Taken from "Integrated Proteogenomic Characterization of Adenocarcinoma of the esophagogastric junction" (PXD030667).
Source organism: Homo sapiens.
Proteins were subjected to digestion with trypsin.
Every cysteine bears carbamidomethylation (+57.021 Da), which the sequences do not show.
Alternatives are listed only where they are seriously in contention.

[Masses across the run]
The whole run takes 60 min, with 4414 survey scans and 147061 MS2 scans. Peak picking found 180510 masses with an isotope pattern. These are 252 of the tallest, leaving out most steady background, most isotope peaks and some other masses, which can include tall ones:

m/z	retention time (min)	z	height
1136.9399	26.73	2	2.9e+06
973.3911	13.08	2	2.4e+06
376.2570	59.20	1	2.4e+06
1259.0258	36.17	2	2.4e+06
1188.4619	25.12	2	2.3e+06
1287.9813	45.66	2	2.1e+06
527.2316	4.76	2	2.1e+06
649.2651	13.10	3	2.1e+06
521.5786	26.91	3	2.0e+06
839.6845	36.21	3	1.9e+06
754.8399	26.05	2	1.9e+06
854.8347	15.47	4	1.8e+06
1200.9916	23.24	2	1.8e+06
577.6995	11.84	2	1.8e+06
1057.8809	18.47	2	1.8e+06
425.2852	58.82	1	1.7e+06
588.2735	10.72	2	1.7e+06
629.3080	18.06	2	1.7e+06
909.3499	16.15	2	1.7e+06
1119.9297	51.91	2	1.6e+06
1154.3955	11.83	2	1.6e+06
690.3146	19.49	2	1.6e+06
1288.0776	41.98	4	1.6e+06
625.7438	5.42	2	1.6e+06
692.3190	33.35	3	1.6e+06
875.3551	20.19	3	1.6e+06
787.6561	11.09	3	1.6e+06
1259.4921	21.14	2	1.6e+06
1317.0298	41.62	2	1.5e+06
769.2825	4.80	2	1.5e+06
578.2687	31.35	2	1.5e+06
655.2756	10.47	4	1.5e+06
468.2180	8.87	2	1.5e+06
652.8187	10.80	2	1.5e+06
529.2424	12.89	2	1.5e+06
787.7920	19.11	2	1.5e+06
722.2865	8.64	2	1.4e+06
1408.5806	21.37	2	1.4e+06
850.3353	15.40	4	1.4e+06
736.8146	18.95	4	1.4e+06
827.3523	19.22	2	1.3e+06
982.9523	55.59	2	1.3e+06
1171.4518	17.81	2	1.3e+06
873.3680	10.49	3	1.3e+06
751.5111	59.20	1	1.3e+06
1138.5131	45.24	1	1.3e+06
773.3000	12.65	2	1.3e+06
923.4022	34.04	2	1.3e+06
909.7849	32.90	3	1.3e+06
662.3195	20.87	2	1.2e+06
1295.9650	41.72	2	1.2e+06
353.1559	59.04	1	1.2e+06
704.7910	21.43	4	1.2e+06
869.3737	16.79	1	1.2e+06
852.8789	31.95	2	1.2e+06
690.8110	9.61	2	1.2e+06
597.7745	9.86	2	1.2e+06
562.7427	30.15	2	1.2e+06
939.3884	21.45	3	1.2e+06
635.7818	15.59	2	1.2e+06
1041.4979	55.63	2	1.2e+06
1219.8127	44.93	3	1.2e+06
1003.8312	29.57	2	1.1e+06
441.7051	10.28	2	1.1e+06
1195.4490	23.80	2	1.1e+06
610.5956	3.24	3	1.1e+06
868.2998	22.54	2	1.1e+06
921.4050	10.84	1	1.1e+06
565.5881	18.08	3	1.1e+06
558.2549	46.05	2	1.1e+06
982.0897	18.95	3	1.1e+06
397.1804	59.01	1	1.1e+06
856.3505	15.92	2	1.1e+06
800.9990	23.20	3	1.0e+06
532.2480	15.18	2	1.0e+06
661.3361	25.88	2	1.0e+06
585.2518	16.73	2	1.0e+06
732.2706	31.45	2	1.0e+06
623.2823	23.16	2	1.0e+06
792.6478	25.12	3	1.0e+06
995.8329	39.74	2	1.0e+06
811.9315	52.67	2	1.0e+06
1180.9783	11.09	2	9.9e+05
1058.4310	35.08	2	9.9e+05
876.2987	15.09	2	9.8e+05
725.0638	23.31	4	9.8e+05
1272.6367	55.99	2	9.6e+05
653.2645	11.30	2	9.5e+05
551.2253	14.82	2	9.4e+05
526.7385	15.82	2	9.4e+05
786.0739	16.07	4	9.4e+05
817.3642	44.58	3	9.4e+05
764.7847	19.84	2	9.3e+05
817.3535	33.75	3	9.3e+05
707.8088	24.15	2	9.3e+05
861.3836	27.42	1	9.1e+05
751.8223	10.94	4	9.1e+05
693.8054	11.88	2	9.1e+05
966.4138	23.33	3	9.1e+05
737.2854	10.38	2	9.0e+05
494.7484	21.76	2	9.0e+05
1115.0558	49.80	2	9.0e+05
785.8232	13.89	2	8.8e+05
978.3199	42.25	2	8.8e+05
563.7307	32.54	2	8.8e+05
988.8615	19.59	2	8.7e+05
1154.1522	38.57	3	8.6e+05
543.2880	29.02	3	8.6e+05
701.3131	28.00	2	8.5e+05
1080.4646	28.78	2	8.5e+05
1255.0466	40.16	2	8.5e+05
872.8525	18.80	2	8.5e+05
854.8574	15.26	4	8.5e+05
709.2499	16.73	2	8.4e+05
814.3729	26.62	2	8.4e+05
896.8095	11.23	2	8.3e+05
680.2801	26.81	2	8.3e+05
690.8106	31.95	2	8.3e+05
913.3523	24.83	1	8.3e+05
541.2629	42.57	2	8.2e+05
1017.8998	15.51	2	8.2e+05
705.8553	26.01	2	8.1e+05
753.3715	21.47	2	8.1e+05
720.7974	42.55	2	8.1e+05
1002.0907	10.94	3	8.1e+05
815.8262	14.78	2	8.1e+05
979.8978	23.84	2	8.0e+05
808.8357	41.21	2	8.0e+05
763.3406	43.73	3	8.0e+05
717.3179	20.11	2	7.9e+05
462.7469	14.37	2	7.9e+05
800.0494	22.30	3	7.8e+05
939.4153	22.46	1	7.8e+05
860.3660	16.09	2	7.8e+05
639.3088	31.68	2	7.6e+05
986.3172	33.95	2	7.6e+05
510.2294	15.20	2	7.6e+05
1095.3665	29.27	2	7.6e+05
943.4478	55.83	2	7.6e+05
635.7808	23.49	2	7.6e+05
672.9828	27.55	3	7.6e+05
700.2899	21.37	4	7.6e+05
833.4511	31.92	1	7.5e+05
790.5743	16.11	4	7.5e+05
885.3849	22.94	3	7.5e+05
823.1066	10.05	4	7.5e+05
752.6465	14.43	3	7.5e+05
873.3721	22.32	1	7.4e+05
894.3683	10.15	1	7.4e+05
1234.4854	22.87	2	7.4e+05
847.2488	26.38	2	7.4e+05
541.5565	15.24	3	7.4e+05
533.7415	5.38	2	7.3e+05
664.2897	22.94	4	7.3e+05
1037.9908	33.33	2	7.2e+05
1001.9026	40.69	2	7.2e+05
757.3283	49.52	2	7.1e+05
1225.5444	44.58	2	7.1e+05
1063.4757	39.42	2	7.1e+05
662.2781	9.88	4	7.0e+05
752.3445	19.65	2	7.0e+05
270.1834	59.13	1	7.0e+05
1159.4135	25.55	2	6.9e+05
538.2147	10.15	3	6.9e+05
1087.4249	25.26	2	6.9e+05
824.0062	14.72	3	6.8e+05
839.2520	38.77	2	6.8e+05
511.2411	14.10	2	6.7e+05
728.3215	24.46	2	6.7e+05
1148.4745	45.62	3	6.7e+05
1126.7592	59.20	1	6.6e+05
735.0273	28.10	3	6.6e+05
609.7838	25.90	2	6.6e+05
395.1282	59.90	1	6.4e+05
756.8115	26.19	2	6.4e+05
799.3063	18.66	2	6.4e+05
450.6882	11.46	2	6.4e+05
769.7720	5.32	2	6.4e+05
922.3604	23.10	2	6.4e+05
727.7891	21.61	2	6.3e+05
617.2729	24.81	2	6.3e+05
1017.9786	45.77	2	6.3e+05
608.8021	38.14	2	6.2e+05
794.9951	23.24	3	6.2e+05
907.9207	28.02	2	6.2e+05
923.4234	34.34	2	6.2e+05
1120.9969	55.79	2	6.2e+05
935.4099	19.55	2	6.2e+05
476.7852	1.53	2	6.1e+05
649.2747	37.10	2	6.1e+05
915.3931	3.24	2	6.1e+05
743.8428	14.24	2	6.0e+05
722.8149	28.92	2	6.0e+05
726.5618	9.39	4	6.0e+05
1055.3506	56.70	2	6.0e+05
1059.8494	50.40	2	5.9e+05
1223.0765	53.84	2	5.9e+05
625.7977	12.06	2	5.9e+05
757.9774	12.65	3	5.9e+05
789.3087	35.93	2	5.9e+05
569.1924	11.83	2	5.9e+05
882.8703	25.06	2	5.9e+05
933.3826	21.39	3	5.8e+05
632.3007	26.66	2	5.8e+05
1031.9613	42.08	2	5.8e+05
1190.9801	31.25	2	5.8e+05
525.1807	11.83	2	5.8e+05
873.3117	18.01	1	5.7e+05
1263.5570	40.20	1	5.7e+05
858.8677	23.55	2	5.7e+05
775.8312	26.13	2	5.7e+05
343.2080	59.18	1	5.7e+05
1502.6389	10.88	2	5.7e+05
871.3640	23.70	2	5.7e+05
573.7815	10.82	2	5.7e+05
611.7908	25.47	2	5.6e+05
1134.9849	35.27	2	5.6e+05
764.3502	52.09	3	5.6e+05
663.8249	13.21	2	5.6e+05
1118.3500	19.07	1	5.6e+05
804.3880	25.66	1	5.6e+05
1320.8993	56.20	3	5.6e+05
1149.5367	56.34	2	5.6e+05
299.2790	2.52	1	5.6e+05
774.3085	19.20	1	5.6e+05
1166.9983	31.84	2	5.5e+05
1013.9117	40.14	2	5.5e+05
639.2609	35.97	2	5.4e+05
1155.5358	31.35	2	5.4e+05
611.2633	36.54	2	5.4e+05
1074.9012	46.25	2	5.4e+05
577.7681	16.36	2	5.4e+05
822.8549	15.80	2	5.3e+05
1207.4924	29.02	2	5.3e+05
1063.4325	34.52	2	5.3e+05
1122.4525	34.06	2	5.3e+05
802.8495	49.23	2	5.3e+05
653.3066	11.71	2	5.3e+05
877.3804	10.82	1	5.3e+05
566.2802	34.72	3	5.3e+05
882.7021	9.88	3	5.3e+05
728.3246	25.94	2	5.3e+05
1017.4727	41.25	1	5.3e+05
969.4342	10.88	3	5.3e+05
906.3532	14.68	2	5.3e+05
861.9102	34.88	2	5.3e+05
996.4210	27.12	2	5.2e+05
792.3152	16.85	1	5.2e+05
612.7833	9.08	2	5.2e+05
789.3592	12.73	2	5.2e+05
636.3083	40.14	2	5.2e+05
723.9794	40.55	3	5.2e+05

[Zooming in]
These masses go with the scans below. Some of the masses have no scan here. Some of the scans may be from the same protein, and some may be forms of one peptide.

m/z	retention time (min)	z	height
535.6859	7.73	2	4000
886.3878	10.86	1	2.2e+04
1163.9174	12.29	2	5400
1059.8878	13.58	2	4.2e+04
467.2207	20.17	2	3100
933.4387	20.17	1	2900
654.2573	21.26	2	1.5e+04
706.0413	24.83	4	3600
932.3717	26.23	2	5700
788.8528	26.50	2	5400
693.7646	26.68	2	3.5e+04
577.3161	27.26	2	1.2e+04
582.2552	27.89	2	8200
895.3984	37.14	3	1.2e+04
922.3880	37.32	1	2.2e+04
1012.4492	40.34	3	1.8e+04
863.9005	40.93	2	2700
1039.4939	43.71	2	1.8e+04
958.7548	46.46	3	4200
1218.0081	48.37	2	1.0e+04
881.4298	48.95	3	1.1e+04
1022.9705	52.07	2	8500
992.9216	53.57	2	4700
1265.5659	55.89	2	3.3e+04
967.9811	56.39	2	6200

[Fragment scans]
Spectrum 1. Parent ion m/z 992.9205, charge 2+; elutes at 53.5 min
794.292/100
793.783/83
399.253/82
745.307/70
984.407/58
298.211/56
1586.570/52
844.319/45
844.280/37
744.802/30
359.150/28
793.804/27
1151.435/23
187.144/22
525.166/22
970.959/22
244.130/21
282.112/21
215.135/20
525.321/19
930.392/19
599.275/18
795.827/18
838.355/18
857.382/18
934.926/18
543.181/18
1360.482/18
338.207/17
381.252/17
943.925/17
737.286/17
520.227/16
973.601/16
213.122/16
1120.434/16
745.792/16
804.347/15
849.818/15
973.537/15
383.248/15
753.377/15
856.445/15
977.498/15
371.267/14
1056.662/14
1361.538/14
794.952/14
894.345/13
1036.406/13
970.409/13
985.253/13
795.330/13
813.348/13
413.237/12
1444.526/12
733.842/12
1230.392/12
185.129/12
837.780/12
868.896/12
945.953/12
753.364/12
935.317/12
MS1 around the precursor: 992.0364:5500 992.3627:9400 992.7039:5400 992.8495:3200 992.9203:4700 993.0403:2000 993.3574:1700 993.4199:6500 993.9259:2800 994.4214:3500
Fragment annotation:
543.181	y4
844.280	y6 +WD
1360.482	y10
1586.570	y12 +PE
793.804	y12++
844.319	y13++ +T
185.129	b2 +AL
298.211	b3 +L
399.253	b4 +T
244.130	y2-NH3
359.150	y3-NH3
525.166	y4-H2O
1230.392	y9-NH3
744.802	y12-H3PO4++
795.330	y13-H3PO4++
381.252	b4-H2O
371.267	a4
943.925	prec-H3PO4++
984.407	prec-NH3++
795.827	y13-H3PO4++ M+1
Sequence: ALLTPELDCQWDS[Phospho]DNK [likely, 70%]; something unlisted [long shot, 30%]
Protein: DmX-like protein 2 (DMXL2, Q8TDJ6), if the peptide is right

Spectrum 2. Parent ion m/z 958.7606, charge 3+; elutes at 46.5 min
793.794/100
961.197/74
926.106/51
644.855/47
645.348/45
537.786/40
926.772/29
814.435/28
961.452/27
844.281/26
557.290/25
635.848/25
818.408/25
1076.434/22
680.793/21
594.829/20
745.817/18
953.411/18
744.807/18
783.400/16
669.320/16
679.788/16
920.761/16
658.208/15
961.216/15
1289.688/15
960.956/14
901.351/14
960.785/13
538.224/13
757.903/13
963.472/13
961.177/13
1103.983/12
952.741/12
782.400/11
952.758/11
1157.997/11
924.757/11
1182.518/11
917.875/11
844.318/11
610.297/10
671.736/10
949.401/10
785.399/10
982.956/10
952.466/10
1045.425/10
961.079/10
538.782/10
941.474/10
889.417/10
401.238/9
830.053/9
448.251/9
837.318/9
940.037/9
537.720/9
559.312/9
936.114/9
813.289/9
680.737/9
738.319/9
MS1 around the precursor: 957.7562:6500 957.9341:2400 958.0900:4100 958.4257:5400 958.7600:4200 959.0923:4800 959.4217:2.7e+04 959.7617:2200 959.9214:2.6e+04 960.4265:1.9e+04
Fragment annotation:
658.208	y5
844.281	y6 +W
680.737	y10++
793.794	y12++ +PE
844.318	y13++ +T
537.786	b10++
644.855	b12++ +LT
757.903	b14++ +PE
814.435	b15++ +L
671.736	y10-H2O++
744.807	y12-H3PO4++
635.848	b12-H2O++
926.106	prec-H3PO4+++
952.758	prec-H2O+++
Sequence: LLTSSHHNALLTPELDCQWDS[Phospho]DNK [toss-up, 55%]; something unlisted [toss-up, 45%]
Protein: DmX-like protein 2 (DMXL2, Q8TDJ6), if the peptide is right

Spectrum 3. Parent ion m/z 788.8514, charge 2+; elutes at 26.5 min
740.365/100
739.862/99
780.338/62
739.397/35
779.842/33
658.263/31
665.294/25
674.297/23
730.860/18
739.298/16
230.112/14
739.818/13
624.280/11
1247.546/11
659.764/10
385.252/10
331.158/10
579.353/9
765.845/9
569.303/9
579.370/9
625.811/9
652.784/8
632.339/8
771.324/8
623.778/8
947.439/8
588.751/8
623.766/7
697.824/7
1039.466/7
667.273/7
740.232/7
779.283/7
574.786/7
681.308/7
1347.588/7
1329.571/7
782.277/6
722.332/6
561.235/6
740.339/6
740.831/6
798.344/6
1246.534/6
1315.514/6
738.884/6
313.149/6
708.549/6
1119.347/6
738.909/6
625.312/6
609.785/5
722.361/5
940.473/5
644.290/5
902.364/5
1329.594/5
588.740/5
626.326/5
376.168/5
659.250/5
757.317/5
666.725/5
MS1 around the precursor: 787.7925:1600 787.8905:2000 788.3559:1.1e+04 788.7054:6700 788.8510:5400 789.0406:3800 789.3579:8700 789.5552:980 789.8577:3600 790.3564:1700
Fragment annotation:
230.112	y2 +PN
331.158	y3 +T
667.273	b5
1246.534	b10
623.778	b10++
1347.588	b11 +T
674.297	b11++
313.149	y3-H2O
569.303	b5-H3PO4
940.473	b8-H3PO4
574.786	b10-H3PO4++
1329.594	b11-H2O
625.312	b11-H3PO4++
665.294	b11-H2O++
739.862	prec-H3PO4++
779.842	prec-H2O++
780.338	prec-NH3++
624.280	b10++ M+1
740.365	prec-H3PO4++ M+1
Sequence: LRTES[Phospho]IEEHATPN [toss-up, 45%]; LRT[Phospho]ESIEEHATPN [long shot, 15%]; something unlisted [toss-up, 40%]
Localization is not certain.
Protein: DmX-like protein 2 (DMXL2, Q8TDJ6), if the peptide is right

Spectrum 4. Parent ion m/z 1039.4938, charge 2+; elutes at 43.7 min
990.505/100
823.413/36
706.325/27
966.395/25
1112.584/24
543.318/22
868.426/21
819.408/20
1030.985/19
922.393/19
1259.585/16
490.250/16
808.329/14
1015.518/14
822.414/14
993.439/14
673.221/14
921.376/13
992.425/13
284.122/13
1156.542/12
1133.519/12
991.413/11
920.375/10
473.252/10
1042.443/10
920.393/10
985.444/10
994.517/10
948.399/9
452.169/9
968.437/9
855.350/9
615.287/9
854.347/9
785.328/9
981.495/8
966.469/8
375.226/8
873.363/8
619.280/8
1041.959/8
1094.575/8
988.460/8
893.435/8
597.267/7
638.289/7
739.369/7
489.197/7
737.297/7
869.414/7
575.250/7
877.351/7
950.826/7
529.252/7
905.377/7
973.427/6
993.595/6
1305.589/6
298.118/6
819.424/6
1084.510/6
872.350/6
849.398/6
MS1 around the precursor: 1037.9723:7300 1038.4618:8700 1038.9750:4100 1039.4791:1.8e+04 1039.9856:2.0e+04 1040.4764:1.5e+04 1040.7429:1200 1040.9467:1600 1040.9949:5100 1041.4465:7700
Fragment annotation:
375.226	y3 +IDK
490.250	y4 +D
706.325	y6 +SE
819.408	y7 +L
1015.518	y9 +PV
1112.584	y10 +P
452.169	b3 +RQS[Phospho]
808.329	b6 +ENI
966.395	b8 +SA
1259.585	b11 +PPV
1094.575	y10-H2O
597.267	b5-H3PO4
877.351	b7-H2O
868.426	b8-H3PO4
948.399	b8-H2O
990.505	prec-H3PO4++
1030.985	prec-NH3++
Sequence: RQS[Phospho]ENISAPPVLSEDIDK [very likely, 95%]
Protein: DmX-like protein 2 (DMXL2, Q8TDJ6)

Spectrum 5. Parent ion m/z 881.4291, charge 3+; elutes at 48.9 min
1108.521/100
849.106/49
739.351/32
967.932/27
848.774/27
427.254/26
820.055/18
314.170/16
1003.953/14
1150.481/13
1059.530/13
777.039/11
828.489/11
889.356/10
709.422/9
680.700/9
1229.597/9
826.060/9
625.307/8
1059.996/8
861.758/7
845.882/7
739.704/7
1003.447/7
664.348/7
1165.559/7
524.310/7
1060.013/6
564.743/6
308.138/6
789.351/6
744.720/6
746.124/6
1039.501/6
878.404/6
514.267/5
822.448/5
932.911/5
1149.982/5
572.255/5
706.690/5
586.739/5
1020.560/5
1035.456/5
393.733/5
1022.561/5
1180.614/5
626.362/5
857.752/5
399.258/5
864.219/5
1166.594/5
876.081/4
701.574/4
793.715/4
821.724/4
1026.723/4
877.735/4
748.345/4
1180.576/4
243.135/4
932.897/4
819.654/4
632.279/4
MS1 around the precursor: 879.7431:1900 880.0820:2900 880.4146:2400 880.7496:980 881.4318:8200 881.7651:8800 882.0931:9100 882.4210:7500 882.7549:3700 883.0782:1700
Fragment annotation:
625.307	y5
889.356	y7 +PS[Phospho]
967.932	y16++
1003.447	y17++ +A
1059.996	y18++ +L
1108.521	y19++ +P
777.039	y20+++ +L
1229.597	y21++ +E
820.055	y21+++
857.752	y22+++ +L
314.170	b3 +ALE
427.254	b4 +L
524.310	b5 +P
564.743	y9-H3PO4++
1059.530	y19-H3PO4++
1180.614	y21-H3PO4++
828.489	b16-H3PO4++
399.258	a4
848.774	prec-H3PO4+++
243.135	internal LE
849.106	prec-H3PO4+++ M+1
1003.953	y17++ M+1
Sequence: ALELPLAASSIPRPRT[Phospho]PS[Phospho]PESHR [toss-up, 55%]; ALELPLAAS[Phospho]SIPRPRTPS[Phospho]PESHR [long shot, 15%]; ALELPLAASS[Phospho]IPRPRTPS[Phospho]PESHR [long shot, 10%]; something unlisted [long shot, 20%]
Localization is not certain.
Protein: Microtubule-associated protein 1S (MAP1S, Q66K74), if the peptide is right

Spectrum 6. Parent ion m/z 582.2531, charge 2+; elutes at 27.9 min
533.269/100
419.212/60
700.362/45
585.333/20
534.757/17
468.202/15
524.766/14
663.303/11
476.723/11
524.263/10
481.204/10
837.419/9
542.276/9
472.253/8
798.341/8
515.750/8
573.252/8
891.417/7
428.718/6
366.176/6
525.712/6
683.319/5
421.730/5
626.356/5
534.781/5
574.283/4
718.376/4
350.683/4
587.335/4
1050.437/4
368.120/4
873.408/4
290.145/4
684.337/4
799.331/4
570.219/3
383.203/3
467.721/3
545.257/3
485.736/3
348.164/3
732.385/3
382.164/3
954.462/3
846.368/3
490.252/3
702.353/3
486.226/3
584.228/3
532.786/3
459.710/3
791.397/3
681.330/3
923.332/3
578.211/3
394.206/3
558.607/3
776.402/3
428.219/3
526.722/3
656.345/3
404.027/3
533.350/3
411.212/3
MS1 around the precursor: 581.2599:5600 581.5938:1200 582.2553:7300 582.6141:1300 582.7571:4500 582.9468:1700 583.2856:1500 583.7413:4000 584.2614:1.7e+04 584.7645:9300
Fragment annotation:
290.145	y2 +DR
570.219	y4 +S[Phospho]L
683.319	y5 +L
798.341	y6 +D
468.202	y7++ +H
1050.437	y8 +D
525.712	y8++
366.176	b3 +LDH
481.204	b4 +D
472.253	y4-H3PO4
585.333	y5-H3PO4
700.362	y6-H3PO4
350.683	y6-H3PO4++
837.419	y7-H3PO4
419.212	y7-H3PO4++
476.723	y8-H3PO4++
348.164	b3-H2O
663.303	b6-H3PO4
776.402	b7-H3PO4
891.417	b8-H3PO4
533.269	prec-H3PO4++
573.252	prec-H2O++
368.120	internal DHD
Sequence: LDHDLS[Phospho]LDR [near certain, 99%]
Protein: DmX-like protein 2 (DMXL2, Q8TDJ6)

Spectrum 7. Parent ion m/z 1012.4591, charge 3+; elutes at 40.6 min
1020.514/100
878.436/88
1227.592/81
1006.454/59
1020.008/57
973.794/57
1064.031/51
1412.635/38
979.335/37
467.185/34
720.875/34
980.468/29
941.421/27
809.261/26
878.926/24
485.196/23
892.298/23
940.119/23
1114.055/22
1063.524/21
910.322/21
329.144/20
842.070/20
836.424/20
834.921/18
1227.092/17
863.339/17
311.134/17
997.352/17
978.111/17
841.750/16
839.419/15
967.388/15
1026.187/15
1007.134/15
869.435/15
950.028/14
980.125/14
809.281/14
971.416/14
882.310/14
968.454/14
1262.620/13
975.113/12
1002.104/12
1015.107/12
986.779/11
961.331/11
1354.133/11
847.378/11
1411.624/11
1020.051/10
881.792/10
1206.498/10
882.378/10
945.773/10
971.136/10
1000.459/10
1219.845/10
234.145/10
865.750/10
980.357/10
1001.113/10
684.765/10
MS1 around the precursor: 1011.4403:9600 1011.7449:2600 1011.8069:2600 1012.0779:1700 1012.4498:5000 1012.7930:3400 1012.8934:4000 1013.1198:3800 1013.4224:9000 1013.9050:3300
Fragment annotation:
234.145	y2 +SK
720.875	y14++
834.921	y16++ +PM
878.436	y17++ +S
1020.008	y20++ +PSV
1063.524	y21++ +S
1114.055	y22++ +T
1227.092	y24++ +PE
1354.133	y26++ +SS[Phospho]
1411.624	y27++ +D
941.421	y27+++
329.144	b3 +NVD
809.281	b7
910.322	b8 +T
997.352	b9 +S
869.435	y17-H2O++
311.134	b3-H2O
485.196	b5-H3PO4
892.298	b8-H2O
979.335	b9-H2O
1006.454	prec-H2O+++
1020.514	y20++ M+1
1064.031	y21++ M+1
Sequence: NVDSS[Phospho]PETSPSVSPMPHSSSIANLQTASK [likely, 75%]; NVDS[Phospho]SPETSPSVSPMPHSSSIANLQTASK [long shot, 15%]
Localization is not certain.
Protein: DmX-like protein 2 (DMXL2, Q8TDJ6)

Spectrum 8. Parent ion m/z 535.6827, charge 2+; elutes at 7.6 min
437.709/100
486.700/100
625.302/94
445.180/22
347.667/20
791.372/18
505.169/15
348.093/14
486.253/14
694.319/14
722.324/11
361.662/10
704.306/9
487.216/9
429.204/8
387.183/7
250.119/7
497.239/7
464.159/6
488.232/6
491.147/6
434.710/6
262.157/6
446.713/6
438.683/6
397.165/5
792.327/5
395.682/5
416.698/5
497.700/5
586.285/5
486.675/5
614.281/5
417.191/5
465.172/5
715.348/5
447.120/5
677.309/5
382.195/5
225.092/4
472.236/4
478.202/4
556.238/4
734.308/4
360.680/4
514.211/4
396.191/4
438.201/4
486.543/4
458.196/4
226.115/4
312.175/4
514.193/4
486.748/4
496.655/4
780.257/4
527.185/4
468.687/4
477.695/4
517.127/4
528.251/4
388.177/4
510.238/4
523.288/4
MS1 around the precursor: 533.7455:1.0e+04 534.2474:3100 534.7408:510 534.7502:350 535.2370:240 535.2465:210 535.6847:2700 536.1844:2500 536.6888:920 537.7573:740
Fragment annotation:
312.175	y2 +HR
528.251	y4 +ES
625.302	y5 +P
445.180	y7++ +PS[Phospho]
510.238	y4-H2O
694.319	y6-H3PO4
347.667	y6-H3PO4++
791.372	y7-H3PO4
396.191	y7-H3PO4++
348.093	b3-H3PO4
486.700	prec-H3PO4++
527.185	prec-NH3++
Sequence: T[Phospho]PS[Phospho]PESHR [near certain, 99%]
Protein: Microtubule-associated protein 1S (MAP1S, Q66K74)

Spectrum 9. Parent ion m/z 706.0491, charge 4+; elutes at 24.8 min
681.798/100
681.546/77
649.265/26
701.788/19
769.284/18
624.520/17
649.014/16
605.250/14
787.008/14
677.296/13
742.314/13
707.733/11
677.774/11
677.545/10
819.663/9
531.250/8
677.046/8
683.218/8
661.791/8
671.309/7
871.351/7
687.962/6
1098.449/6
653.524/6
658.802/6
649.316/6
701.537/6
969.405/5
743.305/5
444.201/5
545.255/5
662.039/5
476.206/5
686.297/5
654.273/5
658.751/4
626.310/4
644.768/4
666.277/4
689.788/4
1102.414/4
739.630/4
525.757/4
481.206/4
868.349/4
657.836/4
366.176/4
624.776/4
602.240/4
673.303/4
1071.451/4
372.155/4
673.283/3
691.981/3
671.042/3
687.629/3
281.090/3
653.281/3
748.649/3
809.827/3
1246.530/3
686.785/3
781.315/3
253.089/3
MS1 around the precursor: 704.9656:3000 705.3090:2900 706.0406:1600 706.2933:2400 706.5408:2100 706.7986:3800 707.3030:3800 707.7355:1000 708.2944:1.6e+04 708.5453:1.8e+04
Fragment annotation:
476.206	y4
605.250	y5 +E
742.314	y6 +H
871.351	y7 +E
602.240	y11++
666.277	y13++ +AG
687.629	y19+++
743.305	y20+++ +S[Phospho]
649.014	y23++++ +HDL
677.774	y24++++ +D
366.176	b3 +LDH
481.206	b4 +D
781.315	b13++
809.827	b14++ +G
739.630	b20+++
681.546	prec-H3PO4++++
701.537	prec-H2O++++
701.788	prec-NH3++++
649.265	y23++++ M+1
681.798	prec-H3PO4++++ M+1
687.962	y19+++ M+1
Sequence: LDHDLS[Phospho]LDRESEAGTGSSEHEDGER [toss-up, 50%]; LDHDLSLDRES[Phospho]EAGTGSSEHEDGER [toss-up, 40%]; something unlisted [long shot, 10%]
Localization is not certain.
Protein: DmX-like protein 2 (DMXL2, Q8TDJ6)

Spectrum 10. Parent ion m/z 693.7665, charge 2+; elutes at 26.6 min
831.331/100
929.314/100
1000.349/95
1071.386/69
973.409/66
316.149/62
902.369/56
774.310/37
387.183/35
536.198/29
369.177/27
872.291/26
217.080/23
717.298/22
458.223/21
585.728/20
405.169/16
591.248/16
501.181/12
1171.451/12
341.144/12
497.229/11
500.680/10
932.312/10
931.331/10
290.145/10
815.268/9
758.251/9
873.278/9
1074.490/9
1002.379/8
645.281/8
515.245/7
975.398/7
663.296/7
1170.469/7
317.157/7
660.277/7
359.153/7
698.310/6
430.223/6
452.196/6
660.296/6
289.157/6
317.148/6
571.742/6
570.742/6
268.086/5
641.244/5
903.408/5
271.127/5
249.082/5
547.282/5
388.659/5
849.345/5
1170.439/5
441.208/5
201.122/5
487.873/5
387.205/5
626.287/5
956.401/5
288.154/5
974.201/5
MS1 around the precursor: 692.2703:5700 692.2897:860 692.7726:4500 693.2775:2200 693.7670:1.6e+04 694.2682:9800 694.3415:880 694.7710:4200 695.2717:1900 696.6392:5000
Fragment annotation:
290.145	y2 +DR
405.169	y3 +D
591.248	y4 +W
758.251	y5 +S[Phospho]
815.268	y6 +G
872.291	y7 +G
929.314	y8 +G
1000.349	y9 +A
500.680	y9++
1071.386	y10 +A
536.198	y10++
1170.469	y11 +V
585.728	y11++
217.080	b2 +SE
316.149	b3 +V
387.183	b4 +A
458.223	b5 +A
515.245	b6 +G
660.277	y5-H3PO4
717.298	y6-H3PO4
359.153	y6-H3PO4++
774.310	y7-H3PO4
831.331	y8-H3PO4
902.369	y9-H3PO4
973.409	y10-H3PO4
641.244	y12-H2O++
369.177	b4-H2O
497.229	b6-H2O
698.310	b9-H3PO4
288.154	a3
501.181	y9++ M+1
Sequence: SEVAAGGGS[Phospho]WDDR [near certain, 99%]
Protein: Microtubule-associated protein 1S (MAP1S, Q66K74)

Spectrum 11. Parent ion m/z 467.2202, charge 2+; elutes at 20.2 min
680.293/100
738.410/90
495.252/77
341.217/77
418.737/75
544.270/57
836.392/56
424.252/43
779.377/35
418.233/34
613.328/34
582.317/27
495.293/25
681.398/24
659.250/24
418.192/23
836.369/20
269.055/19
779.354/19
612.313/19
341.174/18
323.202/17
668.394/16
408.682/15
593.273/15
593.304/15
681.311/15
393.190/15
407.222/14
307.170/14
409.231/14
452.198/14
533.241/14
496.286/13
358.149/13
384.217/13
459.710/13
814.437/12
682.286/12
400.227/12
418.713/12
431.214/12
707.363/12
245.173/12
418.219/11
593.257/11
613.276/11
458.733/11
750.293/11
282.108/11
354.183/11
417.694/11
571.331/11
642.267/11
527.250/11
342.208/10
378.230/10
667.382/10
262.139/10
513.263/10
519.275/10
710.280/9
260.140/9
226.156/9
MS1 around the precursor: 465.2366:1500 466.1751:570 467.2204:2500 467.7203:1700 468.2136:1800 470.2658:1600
Fragment annotation:
341.217	y3 +PPK
593.273	y5 +AT[Phospho]
680.293	y6 +S
779.377	y7 +V
836.392	y8 +G
424.252	y4-H3PO4
495.293	y5-H3PO4
582.317	y6-H3PO4
681.398	y7-H3PO4
738.410	y8-H3PO4
495.252	b6-H3PO4
226.156	a3
418.233	prec-H3PO4++
Sequence: PGVSAT[Phospho]PPK [near certain, 98%]
Protein: Microtubule-associated protein 1S (MAP1S, Q66K74)

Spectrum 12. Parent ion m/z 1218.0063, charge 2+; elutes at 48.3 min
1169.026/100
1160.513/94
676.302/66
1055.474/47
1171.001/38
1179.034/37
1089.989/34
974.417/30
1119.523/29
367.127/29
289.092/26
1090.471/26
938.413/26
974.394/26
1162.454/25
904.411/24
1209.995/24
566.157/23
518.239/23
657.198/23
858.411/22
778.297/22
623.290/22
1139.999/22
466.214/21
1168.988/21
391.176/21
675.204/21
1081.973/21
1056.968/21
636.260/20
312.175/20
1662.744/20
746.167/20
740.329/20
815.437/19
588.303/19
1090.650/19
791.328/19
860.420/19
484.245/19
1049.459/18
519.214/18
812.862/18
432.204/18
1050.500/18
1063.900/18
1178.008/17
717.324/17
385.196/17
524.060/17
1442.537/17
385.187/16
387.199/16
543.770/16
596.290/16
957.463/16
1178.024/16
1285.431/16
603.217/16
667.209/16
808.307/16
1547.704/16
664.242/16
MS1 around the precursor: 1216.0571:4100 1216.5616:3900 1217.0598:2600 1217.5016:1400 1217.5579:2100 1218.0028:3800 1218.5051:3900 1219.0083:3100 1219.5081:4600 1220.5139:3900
Fragment annotation:
312.175	y2 +HR
717.324	y5 +EFE
974.417	y7 +PC
1160.513	y9 +VS
938.413	y15++
1055.474	y17++ +PH
675.204	b6
1089.989	y18-H3PO4++
657.198	b6-H2O
676.302	b7-H3PO4
791.328	b8-H3PO4
904.411	b9-H3PO4
1081.973	b19-H3PO4++
1169.026	prec-H3PO4++
Sequence: SAS[Phospho]PHDVDLCLVSPCEFEHR [toss-up, 55%]; S[Phospho]ASPHDVDLCLVSPCEFEHR [toss-up, 45%]
Localization is not certain.
Protein: Microtubule-associated protein 1S (MAP1S, Q66K74)

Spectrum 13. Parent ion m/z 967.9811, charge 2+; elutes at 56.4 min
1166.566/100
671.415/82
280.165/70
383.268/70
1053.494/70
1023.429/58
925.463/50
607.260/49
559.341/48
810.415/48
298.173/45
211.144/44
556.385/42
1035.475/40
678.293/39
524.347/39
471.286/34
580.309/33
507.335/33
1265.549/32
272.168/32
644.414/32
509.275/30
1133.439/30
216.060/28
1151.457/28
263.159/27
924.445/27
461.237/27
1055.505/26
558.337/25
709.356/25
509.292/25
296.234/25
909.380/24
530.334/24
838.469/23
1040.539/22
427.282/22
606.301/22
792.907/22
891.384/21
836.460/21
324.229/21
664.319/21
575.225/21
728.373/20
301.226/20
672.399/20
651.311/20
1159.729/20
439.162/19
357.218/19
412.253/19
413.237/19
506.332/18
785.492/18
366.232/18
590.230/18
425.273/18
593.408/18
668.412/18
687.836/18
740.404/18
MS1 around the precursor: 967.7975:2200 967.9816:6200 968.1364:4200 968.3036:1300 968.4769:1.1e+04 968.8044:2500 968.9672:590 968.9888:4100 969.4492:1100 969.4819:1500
Fragment annotation:
272.168	y2 +PR
439.162	y3 +S[Phospho]
607.260	y5 +PA
678.293	y6 +A
1151.457	y10
298.173	b3 +LSP
524.347	b5 +LL
671.415	b6 +F
509.275	y5-H3PO4
590.230	y5-NH3
580.309	y6-H3PO4
709.356	y7-H3PO4
810.415	y8-H3PO4
924.445	y9-H3PO4
1053.494	y10-H3PO4
1133.439	y10-H2O
1166.566	y11-H3PO4
280.165	b3-H2O
506.332	b5-H2O
Sequence: LSPLLFLENTEAPAS[Phospho]PR [near certain, 99%]
Protein: Na(+)/H(+) exchange regulatory cofactor NHE-RF4 (NHERF4, Q86UT5)

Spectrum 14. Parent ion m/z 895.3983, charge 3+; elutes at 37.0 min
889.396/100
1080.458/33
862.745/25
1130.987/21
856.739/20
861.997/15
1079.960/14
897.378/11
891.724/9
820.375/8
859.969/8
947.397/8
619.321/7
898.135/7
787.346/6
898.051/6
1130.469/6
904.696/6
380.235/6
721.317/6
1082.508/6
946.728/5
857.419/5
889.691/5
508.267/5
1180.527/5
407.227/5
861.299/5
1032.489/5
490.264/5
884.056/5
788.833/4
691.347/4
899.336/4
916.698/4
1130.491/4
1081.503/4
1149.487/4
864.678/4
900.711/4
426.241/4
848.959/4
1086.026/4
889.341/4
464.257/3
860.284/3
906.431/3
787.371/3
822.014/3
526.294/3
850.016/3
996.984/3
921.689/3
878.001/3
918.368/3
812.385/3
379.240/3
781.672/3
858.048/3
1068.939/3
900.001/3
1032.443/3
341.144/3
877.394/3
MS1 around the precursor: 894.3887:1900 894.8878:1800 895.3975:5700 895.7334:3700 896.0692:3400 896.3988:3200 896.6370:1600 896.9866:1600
Fragment annotation:
788.833	y14++
1079.960	y19++
1130.491	y20++ +T
526.294	b5
1081.503	y20-H3PO4++
407.227	b4-H2O
508.267	b5-H2O
862.745	prec-H3PO4+++
889.396	prec-H2O+++
341.144	internal PQD
1080.458	y19++ M+1
Sequence: EPVVTPQDLEGPGRAES[Phospho]KES[Phospho]VGSR [long shot, 20%]; EPVVTPQDLEGPGRAES[Phospho]KESVGS[Phospho]R [long shot, 20%]; EPVVTPQDLEGPGRAESKES[Phospho]VGS[Phospho]R [long shot, 20%]; something unlisted [toss-up, 40%]
Localization is not certain.
Protein: Microtubule-associated protein 1S (MAP1S, Q66K74), if the peptide is right

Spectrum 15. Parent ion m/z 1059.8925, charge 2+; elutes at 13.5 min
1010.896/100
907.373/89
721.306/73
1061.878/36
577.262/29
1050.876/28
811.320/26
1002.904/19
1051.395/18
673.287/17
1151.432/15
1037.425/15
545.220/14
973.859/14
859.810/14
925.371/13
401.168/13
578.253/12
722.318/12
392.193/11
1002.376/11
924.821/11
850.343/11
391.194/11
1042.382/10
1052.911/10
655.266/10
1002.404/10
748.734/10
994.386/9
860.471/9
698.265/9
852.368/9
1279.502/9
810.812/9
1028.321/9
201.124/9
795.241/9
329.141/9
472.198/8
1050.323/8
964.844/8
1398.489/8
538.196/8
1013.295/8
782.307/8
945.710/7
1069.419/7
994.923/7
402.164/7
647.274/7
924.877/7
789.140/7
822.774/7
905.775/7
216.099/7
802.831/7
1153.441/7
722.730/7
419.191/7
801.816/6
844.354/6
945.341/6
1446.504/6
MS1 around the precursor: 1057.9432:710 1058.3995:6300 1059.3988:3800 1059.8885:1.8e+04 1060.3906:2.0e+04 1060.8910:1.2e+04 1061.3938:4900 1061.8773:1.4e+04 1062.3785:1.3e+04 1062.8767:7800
Fragment annotation:
391.194	y3 +SER
577.262	y5 +GE
721.306	y7 +GS
850.343	y8 +E
907.373	y9 +G
1151.432	y11 +DE
1279.502	y12 +Q
1446.504	y13 +S[Phospho]
859.810	y16++ +GSQ
973.859	y18++ +VE
401.168	b4
545.220	b6 +GS
673.287	b7 +Q
1398.489	b13
647.274	y6-NH3
782.307	y15-H3PO4++
822.774	y15-NH3++
810.812	y16-H3PO4++
924.877	y18-H3PO4++
964.844	y18-H2O++
655.266	b7-H2O
1010.896	prec-H3PO4++
1050.876	prec-H2O++
1051.395	prec-NH3++
216.099	internal SQ
402.164	internal EGSQ
925.371	y18-H3PO4++ M+1
Sequence: GDVEGSQS[Phospho]QDEGEGSGESER [near certain, 99%]
Protein: Structural maintenance of chromosomes protein 3 (SMC3, Q9UQE7)

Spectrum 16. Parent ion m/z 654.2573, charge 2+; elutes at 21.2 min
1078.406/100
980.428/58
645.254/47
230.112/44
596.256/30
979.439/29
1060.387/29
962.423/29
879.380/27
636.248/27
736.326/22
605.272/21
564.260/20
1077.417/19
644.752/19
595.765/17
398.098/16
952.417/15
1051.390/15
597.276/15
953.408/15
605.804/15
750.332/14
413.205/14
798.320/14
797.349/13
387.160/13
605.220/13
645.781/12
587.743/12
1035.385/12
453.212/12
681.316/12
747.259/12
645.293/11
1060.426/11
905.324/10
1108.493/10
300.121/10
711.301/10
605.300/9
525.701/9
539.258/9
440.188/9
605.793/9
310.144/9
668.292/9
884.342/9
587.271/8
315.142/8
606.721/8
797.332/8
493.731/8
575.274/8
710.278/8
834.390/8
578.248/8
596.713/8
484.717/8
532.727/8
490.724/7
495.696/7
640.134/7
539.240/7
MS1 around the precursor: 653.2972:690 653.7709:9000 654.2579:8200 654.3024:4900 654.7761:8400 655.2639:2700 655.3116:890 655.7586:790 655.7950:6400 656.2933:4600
Fragment annotation:
230.112	y2 +PN
539.258	y5 +HAT
668.292	y6 +E
797.349	y7 +E
1077.417	y9 +S[Phospho]I
398.098	b3 +TES[Phospho]
1078.406	b9
979.439	y9-H3PO4
1108.493	y10-H3PO4
300.121	b3-H3PO4
413.205	b4-H3PO4
879.380	b8-H3PO4
440.188	b8-H3PO4++
980.428	b9-H3PO4
1060.387	b9-H2O
490.724	b9-H3PO4++
539.240	b10-H3PO4++
605.272	prec-H3PO4++
645.254	prec-H2O++
Sequence: TES[Phospho]IEEHATPN [very likely, 95%]
Protein: DmX-like protein 2 (DMXL2, Q8TDJ6)

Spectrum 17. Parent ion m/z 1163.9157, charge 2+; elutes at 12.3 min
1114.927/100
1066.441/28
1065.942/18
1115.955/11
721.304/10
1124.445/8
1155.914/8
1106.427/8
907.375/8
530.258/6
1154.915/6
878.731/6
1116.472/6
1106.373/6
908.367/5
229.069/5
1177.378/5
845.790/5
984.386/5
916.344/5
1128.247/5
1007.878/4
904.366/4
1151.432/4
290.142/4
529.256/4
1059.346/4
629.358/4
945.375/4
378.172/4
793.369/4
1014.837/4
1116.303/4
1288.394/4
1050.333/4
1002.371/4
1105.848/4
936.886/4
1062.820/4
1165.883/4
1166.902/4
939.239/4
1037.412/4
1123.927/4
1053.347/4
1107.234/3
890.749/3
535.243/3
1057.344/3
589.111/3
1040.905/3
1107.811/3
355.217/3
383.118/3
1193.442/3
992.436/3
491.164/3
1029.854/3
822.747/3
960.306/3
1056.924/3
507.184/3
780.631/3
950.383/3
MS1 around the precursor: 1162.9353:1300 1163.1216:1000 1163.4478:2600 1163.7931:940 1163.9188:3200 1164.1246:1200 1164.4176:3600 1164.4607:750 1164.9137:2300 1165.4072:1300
Compared with scan 15, this peptide measures about 208.05 Da heavier. Recurring here: scan 15's y7, y9 and y11.
Fragment annotation:
721.304	y7
907.375	y9 +GE
1151.432	y11 +DE
529.256	b5
1193.442	b11-H3PO4
960.306	b18-NH3++
1114.927	prec-H3PO4++
1154.915	prec-H2O++
Sequence: KGDVEGS[Phospho]QS[Phospho]QDEGEGSGESER [very likely, 90%]
Protein: Structural maintenance of chromosomes protein 3 (SMC3, Q9UQE7)

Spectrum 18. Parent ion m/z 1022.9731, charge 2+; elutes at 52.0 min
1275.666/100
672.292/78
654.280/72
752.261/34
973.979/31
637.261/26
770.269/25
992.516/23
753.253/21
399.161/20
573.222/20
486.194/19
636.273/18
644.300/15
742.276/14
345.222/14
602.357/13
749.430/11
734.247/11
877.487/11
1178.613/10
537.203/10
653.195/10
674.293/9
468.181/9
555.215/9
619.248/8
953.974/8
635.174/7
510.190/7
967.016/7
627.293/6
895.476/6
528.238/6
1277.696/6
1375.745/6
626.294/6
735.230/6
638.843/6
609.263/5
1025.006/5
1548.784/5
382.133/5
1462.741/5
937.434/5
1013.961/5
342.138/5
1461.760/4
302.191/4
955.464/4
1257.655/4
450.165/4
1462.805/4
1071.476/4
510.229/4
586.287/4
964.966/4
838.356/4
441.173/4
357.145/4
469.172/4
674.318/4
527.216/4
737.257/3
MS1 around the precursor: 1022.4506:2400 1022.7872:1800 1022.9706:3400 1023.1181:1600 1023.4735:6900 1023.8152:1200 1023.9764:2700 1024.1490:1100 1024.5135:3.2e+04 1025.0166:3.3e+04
Fragment annotation:
345.222	y3 +GIR
602.357	y6 +TGV
749.430	y7 +F
877.487	y8 +Q
992.516	y9 +D
1178.613	y11 +SV
1275.666	y12 +P
1461.760	y14 +SV
1548.784	y15 +S
770.269	b8
1257.655	y12-H2O
399.161	b5-H3PO4
486.194	b6-H3PO4
573.222	b7-H3PO4
653.195	b7-H2O
672.292	b8-H3PO4
752.261	b8-H2O
753.253	b8-NH3
955.464	b11-H3PO4
742.276	a8
973.979	prec-H3PO4++
1013.961	prec-H2O++
Sequence: GSGS[Phospho]QSSVPSVDQFTGVGIR [toss-up, 60%]; GS[Phospho]GSQSSVPSVDQFTGVGIR [long shot, 30%]; GSGSQS[Phospho]SVPSVDQFTGVGIR [long shot, 10%]
Localization is not certain.
Protein: Structural maintenance of chromosomes protein 3 (SMC3, Q9UQE7)

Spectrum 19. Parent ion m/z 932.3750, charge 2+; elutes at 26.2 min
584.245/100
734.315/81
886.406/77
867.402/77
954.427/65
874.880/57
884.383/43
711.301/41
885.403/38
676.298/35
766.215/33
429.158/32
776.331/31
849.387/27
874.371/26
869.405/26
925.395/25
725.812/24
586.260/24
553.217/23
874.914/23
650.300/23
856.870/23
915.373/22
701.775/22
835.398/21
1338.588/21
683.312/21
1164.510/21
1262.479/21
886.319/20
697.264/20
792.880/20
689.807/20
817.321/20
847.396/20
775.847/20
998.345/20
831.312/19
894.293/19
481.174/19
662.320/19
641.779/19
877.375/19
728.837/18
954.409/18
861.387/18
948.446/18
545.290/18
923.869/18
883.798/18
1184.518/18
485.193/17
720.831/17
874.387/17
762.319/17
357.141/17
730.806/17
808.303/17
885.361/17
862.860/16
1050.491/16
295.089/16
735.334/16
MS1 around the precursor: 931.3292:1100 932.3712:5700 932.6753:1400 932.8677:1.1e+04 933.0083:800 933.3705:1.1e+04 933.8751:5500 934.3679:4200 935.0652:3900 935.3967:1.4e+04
Fragment annotation:
584.245	y5
683.312	y6 +V
867.402	y8 +PS
954.427	y9 +S
1184.518	y11 +ET
849.387	y8-H2O
485.193	b5-H3PO4
1262.479	b12-H2O
Sequence: NVDSS[Phospho]PETSPSVSPM[Oxidation]PH [toss-up, 55%]; NVDS[Phospho]SPETSPSVSPM[Oxidation]PH [long shot, 35%]
Localization is not certain.
Protein: DmX-like protein 2 (DMXL2, Q8TDJ6)

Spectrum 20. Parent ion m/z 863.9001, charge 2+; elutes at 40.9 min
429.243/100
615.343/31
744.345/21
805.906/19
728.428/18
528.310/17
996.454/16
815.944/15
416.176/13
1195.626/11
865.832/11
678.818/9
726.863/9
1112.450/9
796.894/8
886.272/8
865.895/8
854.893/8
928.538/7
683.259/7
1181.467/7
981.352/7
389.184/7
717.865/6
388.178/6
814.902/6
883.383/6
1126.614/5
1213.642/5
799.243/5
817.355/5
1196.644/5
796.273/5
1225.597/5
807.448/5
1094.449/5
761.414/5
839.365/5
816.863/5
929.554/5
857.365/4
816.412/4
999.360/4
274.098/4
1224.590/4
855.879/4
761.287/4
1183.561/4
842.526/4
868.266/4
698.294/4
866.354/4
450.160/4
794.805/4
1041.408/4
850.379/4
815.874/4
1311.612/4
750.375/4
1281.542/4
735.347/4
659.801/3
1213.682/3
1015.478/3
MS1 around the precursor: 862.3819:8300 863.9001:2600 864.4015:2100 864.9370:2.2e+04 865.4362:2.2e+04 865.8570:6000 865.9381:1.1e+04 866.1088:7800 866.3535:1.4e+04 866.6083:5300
Fragment annotation:
429.243	y4
528.310	y5 +V
615.343	y6 +S
728.428	y7 +L
928.538	y9 +SL
1224.590	y11 +S[Phospho]E
1311.612	y12 +S
416.176	b5
799.243	b8 +SS[Phospho]E
886.272	b9 +S
999.360	b10 +L
1112.450	b11 +L
1126.614	y11-H3PO4
1213.642	y12-H3PO4
868.266	b9-H2O
981.352	b10-H2O
1094.449	b11-H2O
1181.467	b12-H2O
388.178	a5
814.902	prec-H3PO4++
854.893	prec-H2O++
1225.597	y11 M+1
Sequence: ASEGASS[Phospho]ESLLSVPGQK [very likely, 95%]
Protein: DmX-like protein 2 (DMXL2, Q8TDJ6)

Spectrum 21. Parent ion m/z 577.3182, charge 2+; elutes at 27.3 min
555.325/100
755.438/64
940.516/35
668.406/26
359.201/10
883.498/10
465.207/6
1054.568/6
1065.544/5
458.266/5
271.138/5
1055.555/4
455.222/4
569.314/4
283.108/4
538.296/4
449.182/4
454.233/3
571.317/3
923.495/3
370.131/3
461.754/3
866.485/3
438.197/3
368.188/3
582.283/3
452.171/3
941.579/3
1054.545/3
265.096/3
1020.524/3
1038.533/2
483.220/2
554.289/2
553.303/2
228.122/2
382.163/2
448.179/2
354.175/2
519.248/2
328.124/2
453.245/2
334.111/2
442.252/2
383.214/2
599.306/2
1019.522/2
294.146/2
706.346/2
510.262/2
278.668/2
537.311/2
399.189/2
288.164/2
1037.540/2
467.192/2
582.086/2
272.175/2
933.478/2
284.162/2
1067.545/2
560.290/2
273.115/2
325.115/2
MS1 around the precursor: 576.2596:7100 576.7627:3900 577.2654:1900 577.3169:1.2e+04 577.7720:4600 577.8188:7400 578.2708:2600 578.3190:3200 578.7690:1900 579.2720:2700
Fragment annotation: -
Sequence: no reliable match

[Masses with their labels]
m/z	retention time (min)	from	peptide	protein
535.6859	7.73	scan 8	T[Phospho]PS[Phospho]PESHR	MAP1S
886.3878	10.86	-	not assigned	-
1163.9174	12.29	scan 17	KGDVEGS[Phospho]QS[Phospho]QDEGEGSGESER	SMC3
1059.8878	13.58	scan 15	GDVEGSQS[Phospho]QDEGEGSGESER	SMC3
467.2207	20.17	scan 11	PGVSAT[Phospho]PPK	MAP1S
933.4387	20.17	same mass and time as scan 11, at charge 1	PGVSAT[Phospho]PPK	MAP1S
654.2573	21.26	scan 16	TES[Phospho]IEEHATPN	DMXL2
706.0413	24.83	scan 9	LDHDLS[Phospho]LDRESEAGTGSSEHEDGER (site uncertain)	DMXL2
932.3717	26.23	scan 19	NVDSS[Phospho]PETSPSVSPM[Oxidation]PH (site uncertain)	DMXL2
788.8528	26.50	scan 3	LRTES[Phospho]IEEHATPN (only a guess)	DMXL2, if the peptide is right
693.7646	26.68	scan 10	SEVAAGGGS[Phospho]WDDR	MAP1S
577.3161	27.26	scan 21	not assigned	-
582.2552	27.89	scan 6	LDHDLS[Phospho]LDR	DMXL2
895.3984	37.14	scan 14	EPVVTPQDLEGPGRAES[Phospho]KES[Phospho]VGSR (only a guess)	MAP1S, if the peptide is right
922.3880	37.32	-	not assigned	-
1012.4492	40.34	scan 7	NVDSS[Phospho]PETSPSVSPMPHSSSIANLQTASK (site uncertain)	DMXL2
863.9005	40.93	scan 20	ASEGASS[Phospho]ESLLSVPGQK	DMXL2
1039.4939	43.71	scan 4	RQS[Phospho]ENISAPPVLSEDIDK	DMXL2
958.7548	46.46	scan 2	LLTSSHHNALLTPELDCQWDS[Phospho]DNK (uncertain)	DMXL2, if the peptide is right
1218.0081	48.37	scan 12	SAS[Phospho]PHDVDLCLVSPCEFEHR (site uncertain)	MAP1S
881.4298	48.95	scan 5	ALELPLAASSIPRPRT[Phospho]PS[Phospho]PESHR (uncertain)	MAP1S, if the peptide is right
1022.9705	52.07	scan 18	GSGS[Phospho]QSSVPSVDQFTGVGIR (site uncertain)	SMC3
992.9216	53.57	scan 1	ALLTPELDCQWDS[Phospho]DNK (uncertain)	DMXL2, if the peptide is right
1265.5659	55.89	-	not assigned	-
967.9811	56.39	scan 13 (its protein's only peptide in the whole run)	LSPLLFLENTEAPAS[Phospho]PR	NHERF4 (rests on one peptide)

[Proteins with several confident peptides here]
- Scans 4, 6, 7, 9, 16, 19 and 20: 7 peptides of DmX-like protein 2 (DMXL2, Q8TDJ6). These scans cover residues 446-470, 924-969, 2303-2313 and 2397-2414 of its 3036 residues. Scans 1, 2 and 3 may belong here too.
- Scans 8, 10, 11 and 12: 4 peptides of Microtubule-associated protein 1S (MAP1S, Q66K74). These scans cover residues 313-325, 638-645, 729-748 and 936-944 of its 1059 residues. Scans 5 and 14 may belong here too.
- Scans 15, 17 and 18: 3 peptides of Structural maintenance of chromosomes protein 3 (SMC3, Q9UQE7). These scans cover residues 1059-1099 of its 1217 residues.